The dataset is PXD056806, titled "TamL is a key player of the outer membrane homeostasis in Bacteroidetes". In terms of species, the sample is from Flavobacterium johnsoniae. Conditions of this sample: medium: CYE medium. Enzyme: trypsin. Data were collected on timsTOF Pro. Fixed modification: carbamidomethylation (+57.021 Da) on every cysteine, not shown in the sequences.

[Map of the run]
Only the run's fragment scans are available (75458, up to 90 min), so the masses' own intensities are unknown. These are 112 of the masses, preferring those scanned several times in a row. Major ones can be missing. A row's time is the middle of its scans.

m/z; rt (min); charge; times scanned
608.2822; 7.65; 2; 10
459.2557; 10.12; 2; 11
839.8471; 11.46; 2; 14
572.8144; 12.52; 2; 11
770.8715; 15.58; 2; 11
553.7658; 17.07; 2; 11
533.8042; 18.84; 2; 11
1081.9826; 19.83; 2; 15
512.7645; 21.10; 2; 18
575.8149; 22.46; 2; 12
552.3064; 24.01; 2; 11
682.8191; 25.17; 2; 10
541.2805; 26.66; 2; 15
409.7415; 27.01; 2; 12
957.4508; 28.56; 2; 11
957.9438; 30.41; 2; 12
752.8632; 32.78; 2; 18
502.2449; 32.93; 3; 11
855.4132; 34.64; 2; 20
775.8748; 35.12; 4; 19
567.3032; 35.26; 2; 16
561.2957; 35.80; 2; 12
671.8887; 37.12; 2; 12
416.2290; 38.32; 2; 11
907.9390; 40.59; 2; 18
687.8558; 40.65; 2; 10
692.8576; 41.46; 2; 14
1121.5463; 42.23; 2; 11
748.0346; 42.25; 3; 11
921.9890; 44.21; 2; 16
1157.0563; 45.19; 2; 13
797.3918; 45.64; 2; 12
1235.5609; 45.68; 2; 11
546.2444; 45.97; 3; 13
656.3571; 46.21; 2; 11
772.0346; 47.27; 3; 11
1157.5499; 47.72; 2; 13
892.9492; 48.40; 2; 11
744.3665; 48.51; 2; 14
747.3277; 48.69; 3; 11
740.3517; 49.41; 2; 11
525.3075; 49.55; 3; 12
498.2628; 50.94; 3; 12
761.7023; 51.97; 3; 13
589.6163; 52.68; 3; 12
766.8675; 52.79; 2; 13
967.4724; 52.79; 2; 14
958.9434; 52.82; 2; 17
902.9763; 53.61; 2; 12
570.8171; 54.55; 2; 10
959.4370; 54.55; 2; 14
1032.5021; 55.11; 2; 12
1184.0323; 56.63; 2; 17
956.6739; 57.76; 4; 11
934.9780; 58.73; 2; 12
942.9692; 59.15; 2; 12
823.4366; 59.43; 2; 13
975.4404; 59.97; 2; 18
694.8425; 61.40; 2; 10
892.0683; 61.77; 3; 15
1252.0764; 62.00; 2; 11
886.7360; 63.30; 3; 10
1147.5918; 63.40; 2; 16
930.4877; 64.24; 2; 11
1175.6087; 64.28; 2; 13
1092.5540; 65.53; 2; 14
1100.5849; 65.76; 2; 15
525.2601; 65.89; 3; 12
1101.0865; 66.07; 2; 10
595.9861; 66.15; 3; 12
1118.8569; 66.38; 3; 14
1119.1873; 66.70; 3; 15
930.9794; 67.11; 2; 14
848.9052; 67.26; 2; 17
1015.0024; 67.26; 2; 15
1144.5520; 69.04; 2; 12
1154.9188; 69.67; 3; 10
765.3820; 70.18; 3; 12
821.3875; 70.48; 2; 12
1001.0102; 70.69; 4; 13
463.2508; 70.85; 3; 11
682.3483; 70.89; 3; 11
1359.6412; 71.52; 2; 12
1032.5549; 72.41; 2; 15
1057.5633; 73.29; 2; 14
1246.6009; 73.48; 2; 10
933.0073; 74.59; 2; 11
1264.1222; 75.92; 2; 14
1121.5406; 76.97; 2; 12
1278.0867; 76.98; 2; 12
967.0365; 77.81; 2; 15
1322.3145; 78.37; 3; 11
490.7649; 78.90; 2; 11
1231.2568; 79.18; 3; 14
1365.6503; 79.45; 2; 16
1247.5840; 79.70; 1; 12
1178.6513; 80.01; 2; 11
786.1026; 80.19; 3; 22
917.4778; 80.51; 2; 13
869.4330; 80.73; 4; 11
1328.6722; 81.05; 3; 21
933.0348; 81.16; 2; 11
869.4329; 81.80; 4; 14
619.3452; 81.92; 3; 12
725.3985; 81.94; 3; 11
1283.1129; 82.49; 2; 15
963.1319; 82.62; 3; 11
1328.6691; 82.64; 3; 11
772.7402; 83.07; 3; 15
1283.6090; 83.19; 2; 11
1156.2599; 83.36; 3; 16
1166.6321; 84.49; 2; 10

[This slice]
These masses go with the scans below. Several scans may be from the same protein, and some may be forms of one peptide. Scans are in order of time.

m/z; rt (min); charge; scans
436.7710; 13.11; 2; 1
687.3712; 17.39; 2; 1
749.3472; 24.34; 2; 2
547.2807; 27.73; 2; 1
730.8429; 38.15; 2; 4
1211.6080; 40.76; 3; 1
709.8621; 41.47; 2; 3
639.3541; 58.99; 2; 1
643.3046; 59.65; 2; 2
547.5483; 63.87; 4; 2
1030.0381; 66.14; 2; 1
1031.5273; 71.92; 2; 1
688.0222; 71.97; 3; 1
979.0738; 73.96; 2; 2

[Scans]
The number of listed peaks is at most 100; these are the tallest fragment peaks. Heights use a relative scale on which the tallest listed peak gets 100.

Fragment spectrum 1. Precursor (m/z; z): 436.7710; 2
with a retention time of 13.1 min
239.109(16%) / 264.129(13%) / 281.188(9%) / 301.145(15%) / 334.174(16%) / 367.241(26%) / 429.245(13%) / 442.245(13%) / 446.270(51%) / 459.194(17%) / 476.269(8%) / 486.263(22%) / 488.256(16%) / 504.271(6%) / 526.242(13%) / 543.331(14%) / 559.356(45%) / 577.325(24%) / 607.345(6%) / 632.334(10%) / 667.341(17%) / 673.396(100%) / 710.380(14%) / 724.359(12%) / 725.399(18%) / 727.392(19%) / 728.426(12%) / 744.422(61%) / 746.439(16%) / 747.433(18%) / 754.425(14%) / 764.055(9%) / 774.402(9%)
Interpretation: KANLGLTR - near certain, 98%
Peak identities: 429.245: y4-NH3; 446.270: y4; 559.356: y5; 673.396: y6; 744.422: y7

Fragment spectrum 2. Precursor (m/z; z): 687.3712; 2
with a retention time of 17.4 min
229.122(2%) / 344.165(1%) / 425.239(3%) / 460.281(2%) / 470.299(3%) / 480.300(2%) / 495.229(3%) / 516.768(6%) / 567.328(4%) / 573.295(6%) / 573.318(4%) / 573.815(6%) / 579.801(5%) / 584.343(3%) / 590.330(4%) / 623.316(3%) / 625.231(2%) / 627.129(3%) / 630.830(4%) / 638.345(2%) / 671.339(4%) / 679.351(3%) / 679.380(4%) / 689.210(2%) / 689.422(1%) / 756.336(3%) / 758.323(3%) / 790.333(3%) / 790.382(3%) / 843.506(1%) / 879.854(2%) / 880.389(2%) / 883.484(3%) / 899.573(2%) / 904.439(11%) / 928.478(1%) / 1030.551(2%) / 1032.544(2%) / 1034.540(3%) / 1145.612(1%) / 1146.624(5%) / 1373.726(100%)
Interpretation: VEIKNNSELEAK - very likely, 90%
Peak identities: 229.122: b2; 460.281: y4; 470.299: b4; 516.768: y9²⁺; 573.318: y10²⁺; 584.343: b5; 790.382: y7; 904.439: y8; 1032.544: y9; 1145.612: y10; 1373.726: parent

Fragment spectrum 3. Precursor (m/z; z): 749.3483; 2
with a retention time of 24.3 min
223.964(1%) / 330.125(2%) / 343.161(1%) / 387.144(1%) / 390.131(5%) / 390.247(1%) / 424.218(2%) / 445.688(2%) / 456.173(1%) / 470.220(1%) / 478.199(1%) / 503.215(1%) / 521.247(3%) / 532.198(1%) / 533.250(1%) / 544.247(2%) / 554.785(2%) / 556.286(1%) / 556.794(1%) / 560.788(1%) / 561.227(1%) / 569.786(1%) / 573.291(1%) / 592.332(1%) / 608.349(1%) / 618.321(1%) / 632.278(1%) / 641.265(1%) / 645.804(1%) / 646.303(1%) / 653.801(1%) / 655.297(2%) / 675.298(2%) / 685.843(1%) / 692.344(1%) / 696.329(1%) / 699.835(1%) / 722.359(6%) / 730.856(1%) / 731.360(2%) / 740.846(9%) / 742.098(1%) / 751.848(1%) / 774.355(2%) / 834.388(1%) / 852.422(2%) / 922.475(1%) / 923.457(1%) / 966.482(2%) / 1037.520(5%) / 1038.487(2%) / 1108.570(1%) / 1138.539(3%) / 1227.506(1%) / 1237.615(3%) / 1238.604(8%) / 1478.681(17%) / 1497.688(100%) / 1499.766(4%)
Interpretation: EMEAADKDFAATAK - likely, 65%
Peak identities: 390.131: b3; 445.688: b8²⁺; 532.198: b5; 554.785: y11²⁺; 608.349: y6; 740.846: parent-NH3²⁺; 966.482: y9; 1037.520: y10; 1108.570: y11; 1237.615: y12; 1497.688: parent

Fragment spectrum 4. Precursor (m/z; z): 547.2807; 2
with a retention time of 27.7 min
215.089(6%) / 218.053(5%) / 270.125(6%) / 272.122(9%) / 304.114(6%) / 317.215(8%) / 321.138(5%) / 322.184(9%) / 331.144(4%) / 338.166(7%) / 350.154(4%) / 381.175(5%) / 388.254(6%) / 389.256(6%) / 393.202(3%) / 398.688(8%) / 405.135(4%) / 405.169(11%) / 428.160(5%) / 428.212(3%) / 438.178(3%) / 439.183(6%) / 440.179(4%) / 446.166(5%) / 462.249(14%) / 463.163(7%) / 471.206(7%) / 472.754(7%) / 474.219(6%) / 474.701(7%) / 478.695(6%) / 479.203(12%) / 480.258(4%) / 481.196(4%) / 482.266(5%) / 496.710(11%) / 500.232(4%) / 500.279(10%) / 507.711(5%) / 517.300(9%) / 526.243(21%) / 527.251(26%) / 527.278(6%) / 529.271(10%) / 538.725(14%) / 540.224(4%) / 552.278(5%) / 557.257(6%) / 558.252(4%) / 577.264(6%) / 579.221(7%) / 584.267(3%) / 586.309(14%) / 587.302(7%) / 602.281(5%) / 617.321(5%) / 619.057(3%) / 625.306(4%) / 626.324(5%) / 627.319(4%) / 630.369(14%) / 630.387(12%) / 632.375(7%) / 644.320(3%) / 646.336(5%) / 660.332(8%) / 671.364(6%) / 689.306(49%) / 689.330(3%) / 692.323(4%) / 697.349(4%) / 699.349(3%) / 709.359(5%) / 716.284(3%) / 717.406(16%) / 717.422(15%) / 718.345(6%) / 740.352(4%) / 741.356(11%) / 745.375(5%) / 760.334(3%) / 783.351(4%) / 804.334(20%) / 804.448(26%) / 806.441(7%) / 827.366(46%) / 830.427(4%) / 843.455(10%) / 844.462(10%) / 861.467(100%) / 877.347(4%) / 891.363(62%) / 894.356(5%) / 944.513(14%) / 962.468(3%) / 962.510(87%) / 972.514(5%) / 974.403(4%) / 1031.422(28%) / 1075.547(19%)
Interpretation: MTGSSIEAVAK - near certain, 99%
Peak identities: 215.089: b2-H2O; 317.215: y3; 388.254: y4; 446.166: b5-H2O; 472.754: y10-H2O²⁺; 500.279: y5-NH3; 517.300: y5; 577.264: b6; 630.387: y6; 717.422: y7; 804.448: y8; 843.455: y9-H2O; 844.462: y9-H2O iso1; 861.467: y9; 944.513: y10-H2O; 962.510: y10

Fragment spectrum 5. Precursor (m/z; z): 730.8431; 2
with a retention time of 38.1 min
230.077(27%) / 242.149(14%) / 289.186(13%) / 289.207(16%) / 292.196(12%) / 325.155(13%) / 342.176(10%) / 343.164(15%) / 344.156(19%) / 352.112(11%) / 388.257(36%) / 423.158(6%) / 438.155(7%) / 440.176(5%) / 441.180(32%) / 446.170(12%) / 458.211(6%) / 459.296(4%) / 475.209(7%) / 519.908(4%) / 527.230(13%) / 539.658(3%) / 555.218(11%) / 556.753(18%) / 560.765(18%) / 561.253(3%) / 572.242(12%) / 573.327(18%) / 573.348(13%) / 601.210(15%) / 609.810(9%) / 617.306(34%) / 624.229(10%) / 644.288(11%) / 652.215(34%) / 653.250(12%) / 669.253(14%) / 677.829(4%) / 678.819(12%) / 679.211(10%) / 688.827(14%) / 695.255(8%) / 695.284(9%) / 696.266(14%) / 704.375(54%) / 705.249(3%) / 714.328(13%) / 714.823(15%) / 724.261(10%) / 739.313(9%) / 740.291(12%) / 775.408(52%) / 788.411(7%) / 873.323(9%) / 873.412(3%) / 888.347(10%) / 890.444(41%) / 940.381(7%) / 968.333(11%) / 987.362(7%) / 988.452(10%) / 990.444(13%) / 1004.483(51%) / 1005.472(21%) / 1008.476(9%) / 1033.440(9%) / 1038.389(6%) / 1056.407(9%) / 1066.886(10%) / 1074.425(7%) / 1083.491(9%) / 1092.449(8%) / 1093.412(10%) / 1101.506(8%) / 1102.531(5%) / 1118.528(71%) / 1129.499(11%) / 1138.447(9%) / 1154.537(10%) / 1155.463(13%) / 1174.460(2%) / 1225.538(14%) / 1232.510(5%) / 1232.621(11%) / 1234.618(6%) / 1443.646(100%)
Interpretation: DNLNNDAMNAVAAK - near certain, 99%
Peak identities: 230.077: b2; 242.149: int(AVA); 289.186: y3; 325.155: b3-H2O; 342.176: int(NLN); 343.164: b3; 388.257: y4; 440.176: b4-NH3; 459.296: y5; 573.327: y6; 669.253: b6-NH3; 704.375: y7; 739.313: b7-H2O; 740.291: b7-NH3; 775.408: y8; 873.412: y9-NH3; 888.347: b8; 890.444: y9; 1004.483: y10; 1056.407: b10-NH3; 1101.506: y11-NH3; 1118.528: y11; 1155.463: b11-NH3; 1225.538: b12-H2O

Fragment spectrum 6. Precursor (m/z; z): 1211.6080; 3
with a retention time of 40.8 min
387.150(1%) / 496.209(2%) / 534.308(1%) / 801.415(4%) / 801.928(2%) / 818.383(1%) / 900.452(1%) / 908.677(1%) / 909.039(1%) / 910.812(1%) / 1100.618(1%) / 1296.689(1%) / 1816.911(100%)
Interpretation: CNAVGPGYIETALLKDNLNNDAM[Oxidation]NAVAAKAPMNR - long shot, 30%; or CNAVGPGYIETALLKDNLNNDAMNAVAAKAPM[Oxidation]NR - long shot, 30%
The site of the modification is ambiguous.
Peak identities for the first candidate: 900.452: b17-NH3²⁺; 1296.689: y13-CH4SO; 1816.911: b17

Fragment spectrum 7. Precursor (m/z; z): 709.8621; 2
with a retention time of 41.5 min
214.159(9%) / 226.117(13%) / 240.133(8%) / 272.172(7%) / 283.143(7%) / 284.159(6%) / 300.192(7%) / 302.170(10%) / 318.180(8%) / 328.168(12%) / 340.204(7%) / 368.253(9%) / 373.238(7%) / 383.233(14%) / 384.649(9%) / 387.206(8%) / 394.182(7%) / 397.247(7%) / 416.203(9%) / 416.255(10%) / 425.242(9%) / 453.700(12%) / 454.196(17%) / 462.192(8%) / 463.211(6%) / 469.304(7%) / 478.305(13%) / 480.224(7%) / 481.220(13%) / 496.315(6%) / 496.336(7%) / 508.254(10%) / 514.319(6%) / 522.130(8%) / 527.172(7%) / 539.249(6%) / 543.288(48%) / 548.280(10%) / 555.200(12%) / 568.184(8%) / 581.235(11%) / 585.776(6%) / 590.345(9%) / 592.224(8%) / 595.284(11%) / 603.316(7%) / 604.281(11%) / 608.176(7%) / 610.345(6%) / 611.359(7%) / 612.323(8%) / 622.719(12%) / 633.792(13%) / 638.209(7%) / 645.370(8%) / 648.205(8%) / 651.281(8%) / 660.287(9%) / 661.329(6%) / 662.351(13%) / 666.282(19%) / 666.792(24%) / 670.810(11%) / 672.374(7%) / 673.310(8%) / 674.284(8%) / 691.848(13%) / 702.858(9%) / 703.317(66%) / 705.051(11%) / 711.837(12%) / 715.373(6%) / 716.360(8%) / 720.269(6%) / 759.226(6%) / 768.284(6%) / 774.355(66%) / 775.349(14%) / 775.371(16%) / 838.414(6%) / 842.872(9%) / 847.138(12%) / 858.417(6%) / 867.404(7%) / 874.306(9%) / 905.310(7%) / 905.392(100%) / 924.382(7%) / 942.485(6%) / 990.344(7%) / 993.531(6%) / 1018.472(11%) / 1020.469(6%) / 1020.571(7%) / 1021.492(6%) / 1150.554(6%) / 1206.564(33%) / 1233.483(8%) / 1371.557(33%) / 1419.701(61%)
Interpretation: VISTLMACPQGNK - near certain, 99%
Peak identities: 284.159: int(IST-H2O); 300.192: b3; 302.170: int(IST); 318.180: y3; 383.233: b4-H2O; 496.315: b5-H2O; 514.319: b5; 543.288: y5; 645.370: b6; 703.317: y6; 774.355: y7; 858.417: b8-H2O; 905.392: y8; 1018.472: y9; 1206.564: y11

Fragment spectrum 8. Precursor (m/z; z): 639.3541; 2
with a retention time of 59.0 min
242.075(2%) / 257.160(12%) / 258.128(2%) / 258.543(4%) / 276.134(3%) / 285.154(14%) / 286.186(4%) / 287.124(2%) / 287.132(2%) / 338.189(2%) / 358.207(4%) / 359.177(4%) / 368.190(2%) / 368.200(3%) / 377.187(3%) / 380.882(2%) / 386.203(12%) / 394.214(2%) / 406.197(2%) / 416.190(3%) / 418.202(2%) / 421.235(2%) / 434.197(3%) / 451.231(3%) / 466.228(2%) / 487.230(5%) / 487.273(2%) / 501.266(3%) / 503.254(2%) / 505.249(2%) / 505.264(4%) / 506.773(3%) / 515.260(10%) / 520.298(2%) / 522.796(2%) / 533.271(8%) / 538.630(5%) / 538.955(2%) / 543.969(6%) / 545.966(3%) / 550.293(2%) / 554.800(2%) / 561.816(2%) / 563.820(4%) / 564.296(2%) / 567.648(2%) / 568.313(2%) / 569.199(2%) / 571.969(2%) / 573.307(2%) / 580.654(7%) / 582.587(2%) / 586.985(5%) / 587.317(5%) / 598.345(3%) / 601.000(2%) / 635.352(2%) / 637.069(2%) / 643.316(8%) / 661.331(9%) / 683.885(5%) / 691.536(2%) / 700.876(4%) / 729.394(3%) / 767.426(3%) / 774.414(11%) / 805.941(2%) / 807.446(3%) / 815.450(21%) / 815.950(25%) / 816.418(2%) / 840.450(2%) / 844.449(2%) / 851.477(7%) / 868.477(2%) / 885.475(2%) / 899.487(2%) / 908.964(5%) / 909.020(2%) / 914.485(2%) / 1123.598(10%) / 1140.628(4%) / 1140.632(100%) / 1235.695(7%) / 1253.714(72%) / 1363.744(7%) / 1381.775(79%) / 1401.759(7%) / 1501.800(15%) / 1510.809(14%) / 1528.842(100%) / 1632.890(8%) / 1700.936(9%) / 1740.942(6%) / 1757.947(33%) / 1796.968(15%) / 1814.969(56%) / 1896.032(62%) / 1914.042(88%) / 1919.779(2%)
Interpretation: unassigned
Several fragments fit a peptide of similar m/z: VGGATFQIPMQIRPDRK (3+), giving 285.154: b4; 386.203: b5; 533.271: b6; 661.331: b7; 774.414: b8; 1140.632: y9; 1253.714: y10; 1381.775: y11; 1528.842: y12; 1700.936: y14; 1757.947: y15; 1814.969: y16

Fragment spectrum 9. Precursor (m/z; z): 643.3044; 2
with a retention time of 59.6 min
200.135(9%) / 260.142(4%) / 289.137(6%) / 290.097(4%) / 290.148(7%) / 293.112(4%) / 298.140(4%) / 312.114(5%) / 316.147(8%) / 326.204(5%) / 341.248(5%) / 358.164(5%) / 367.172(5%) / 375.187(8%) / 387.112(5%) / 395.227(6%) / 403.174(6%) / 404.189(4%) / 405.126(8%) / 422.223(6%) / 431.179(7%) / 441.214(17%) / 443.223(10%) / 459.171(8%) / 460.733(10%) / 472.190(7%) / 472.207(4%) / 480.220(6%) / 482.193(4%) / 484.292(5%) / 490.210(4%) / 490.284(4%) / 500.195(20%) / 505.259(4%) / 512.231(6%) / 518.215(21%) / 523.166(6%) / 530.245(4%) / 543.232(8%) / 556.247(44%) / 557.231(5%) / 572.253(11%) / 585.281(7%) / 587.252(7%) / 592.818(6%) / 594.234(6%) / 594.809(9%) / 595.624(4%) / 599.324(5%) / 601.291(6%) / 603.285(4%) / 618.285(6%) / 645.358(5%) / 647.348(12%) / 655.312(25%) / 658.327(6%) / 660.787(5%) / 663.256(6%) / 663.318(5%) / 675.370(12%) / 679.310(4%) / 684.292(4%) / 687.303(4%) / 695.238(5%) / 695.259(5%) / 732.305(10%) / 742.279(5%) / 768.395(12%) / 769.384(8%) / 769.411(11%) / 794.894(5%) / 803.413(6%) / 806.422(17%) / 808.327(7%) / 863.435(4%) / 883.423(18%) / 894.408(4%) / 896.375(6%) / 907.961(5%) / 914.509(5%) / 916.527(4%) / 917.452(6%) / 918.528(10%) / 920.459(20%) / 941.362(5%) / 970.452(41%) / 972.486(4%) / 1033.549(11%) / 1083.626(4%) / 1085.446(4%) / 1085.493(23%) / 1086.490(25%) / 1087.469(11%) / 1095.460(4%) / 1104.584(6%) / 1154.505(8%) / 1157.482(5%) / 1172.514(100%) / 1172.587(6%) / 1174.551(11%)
Interpretation: ISDSDIVDYMK - near certain, 99%
Peak identities: 260.142: y2-H2O; 290.097: int(SDS); 298.140: b3-H2O; 316.147: b3; 375.187: a4; 403.174: b4; 405.126: int(SDSD); 431.179: int(DSDI); 441.214: y3; 500.195: b5-H2O; 518.215: b5; 556.247: y4; 655.312: y5; 768.395: y6; 883.423: y7; 970.452: y8; 1085.493: y9; 1086.490: y9 iso1; 1154.505: y10-H2O; 1172.514: y10

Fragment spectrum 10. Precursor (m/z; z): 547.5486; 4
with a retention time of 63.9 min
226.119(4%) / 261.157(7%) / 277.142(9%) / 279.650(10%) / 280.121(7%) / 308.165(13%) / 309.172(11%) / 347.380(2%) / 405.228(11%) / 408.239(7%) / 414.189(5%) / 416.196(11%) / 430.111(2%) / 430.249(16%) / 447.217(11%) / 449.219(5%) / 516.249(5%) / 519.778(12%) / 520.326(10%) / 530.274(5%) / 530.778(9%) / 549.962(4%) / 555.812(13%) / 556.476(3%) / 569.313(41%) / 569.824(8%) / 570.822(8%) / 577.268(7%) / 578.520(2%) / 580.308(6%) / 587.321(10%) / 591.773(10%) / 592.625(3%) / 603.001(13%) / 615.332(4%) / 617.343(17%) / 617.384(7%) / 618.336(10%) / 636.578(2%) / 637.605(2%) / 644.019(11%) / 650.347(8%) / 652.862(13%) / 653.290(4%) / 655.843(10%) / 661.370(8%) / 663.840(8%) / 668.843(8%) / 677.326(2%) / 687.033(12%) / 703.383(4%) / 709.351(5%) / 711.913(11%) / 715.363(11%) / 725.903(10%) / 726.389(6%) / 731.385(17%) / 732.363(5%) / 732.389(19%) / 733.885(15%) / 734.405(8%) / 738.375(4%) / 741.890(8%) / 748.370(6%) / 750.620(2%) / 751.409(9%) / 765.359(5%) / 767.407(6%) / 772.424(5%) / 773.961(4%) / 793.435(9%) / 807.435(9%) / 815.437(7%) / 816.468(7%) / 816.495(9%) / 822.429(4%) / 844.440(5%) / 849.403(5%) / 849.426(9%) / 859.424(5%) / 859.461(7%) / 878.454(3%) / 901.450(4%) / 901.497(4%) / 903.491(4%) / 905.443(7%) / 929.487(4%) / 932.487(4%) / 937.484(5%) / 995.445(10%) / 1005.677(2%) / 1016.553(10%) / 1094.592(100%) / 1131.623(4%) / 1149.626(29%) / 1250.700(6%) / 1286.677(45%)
Interpretation: RFELANIGHVIAQYKGENK - near certain, 99%
Peak identities: 261.157: y2; 279.650: y5-NH3²⁺; 309.172: b5²⁺; 405.228: a3; 416.196: b3-NH3; 447.217: y4; 519.778: b9²⁺; 569.313: b10²⁺; 617.343: b5; 652.862: b12-NH3²⁺; 661.370: b12²⁺; 663.840: y12-NH3²⁺; 731.385: b6; 738.375: y6; 849.403: y7-NH3; 901.497: b8; 937.484: y8; 1131.623: y10-H2O; 1149.626: y10; 1250.700: b11; 1286.677: y11

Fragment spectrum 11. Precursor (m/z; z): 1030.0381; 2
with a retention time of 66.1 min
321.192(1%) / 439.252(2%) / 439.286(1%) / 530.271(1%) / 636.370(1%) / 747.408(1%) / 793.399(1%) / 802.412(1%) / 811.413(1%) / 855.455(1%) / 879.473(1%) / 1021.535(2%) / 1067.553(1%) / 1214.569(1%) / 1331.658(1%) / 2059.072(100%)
Interpretation: IPVEPTIENATFTNVATNK - toss-up, 60%
Peak identities: 439.252: b4; 747.408: y7; 802.412: y15-NH3²⁺; 879.473: b8; 1021.535: parent-NH3²⁺; 2059.072: parent

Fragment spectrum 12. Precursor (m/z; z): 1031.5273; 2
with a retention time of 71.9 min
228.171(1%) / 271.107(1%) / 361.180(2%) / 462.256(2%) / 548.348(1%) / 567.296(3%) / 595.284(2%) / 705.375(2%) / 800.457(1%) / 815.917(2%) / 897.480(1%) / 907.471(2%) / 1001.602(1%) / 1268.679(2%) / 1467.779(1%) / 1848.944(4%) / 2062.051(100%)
Interpretation: VNFAYAGALYSSIKDSEVK - very likely, 90%
Peak identities: 228.171: y2-H2O; 361.180: b3; 462.256: y4; 567.296: a5; 595.284: b5; 705.375: y6; 800.457: y7-H2O; 815.917: y15²⁺; 907.471: b9; 1268.679: y11; 1467.779: y14; 1848.944: y17; 2062.051: parent

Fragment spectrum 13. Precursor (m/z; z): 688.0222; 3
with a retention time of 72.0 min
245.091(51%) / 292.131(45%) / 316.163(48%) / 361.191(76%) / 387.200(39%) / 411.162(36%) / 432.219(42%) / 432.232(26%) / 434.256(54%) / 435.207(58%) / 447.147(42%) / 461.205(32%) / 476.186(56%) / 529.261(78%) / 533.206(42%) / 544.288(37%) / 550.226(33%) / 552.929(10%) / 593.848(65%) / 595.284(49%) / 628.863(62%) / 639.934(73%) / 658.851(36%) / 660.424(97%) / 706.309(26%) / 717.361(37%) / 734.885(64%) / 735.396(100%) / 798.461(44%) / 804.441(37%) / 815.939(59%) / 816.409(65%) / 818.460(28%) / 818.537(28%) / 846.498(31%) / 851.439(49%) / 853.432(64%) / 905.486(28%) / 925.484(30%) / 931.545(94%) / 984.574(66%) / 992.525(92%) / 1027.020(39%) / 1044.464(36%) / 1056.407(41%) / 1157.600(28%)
Interpretation: VNFAYAGALYSSIKDSEVK - very likely, 90%
Peak identities: 361.191: b3; 432.219: b4; 595.284: b5; 706.309: b7-NH3; 734.885: b14-NH3²⁺; 818.460: y7; 851.439: y16²⁺; 905.486: y8; 992.525: y9

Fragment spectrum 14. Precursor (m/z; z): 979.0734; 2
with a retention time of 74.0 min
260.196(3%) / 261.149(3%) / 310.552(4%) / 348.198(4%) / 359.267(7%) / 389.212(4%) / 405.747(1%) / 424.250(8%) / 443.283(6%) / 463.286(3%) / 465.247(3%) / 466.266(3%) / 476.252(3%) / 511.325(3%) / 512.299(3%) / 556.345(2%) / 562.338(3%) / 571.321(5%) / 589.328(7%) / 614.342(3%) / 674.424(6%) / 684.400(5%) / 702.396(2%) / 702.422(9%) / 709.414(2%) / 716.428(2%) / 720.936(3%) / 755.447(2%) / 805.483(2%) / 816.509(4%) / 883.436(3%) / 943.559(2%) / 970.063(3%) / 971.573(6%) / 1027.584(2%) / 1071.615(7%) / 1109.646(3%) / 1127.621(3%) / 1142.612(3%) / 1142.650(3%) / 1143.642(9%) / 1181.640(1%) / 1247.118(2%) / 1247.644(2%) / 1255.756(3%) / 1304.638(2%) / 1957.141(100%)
Interpretation: LFTVGAILATPQEKEVLK - very likely, 90%
Peak identities: 260.196: y2; 359.267: y3; 571.321: b6-H2O; 589.328: b6; 674.424: a7; 684.400: b7-H2O; 702.422: b7; 970.063: parent-H2O²⁺; 1071.615: y9; 1142.650: y10; 1957.141: parent

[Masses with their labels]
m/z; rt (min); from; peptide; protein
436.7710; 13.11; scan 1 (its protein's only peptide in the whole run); KANLGLTR; Roadblock/LC7 domain-containing protein (A0A1M5S4B4) (rests on one peptide)
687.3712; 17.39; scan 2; VEIKNNSELEAK; DUF306 domain-containing protein (A5FB06)
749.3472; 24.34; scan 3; EMEAADKDFAATAK (uncertain); Periplasmic chaperone PpiD (A0A1M6QR55), if the peptide is right
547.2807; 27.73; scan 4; MTGSSIEAVAK; Periplasmic chaperone PpiD (A0A1M6QR55)
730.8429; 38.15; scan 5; DNLNNDAMNAVAAK; Short-chain dehydrogenase/reductase SDR (A5FNW1)
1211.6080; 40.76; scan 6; CNAVGPGYIETALLKDNLNNDAM[Oxidation]NAVAAKAPMNR (only a guess); Short-chain dehydrogenase/reductase SDR (A5FNW1), if the peptide is right
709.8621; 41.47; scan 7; VISTLMACPQGNK; DUF306 domain-containing protein (A5FB06)
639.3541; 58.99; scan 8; unlabelled; -
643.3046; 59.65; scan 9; ISDSDIVDYMK; Periplasmic chaperone PpiD (A0A1M6QR55)
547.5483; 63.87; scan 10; RFELANIGHVIAQYKGENK; Periplasmic chaperone PpiD (A0A1M6QR55)
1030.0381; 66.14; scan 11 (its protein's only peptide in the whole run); IPVEPTIENATFTNVATNK (uncertain); KAP P-loop domain protein (A5FDT3), if the peptide is right (rests on one peptide)
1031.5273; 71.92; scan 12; VNFAYAGALYSSIKDSEVK; Periplasmic chaperone PpiD (A0A1M6QR55)
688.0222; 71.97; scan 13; VNFAYAGALYSSIKDSEVK; Periplasmic chaperone PpiD (A0A1M6QR55)
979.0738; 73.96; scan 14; LFTVGAILATPQEKEVLK; Corrinoid adenosyltransferase (A0A1J7CW48)

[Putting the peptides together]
- Scans 2 and 7: 2 peptides of DUF306 domain-containing protein (Fjoh_4623, A5FB06). These scans cover residues 123-134 and 208-220 of its 257 residues.
- Scans 4, 9, 10, 12 and 13: 4 peptides of Periplasmic chaperone PpiD (SAMN05444388_101527, A0A1M6QR55). These scans cover residues 189-218, 536-554 and 584-594 of its 699 residues. Scan 3 may belong here too.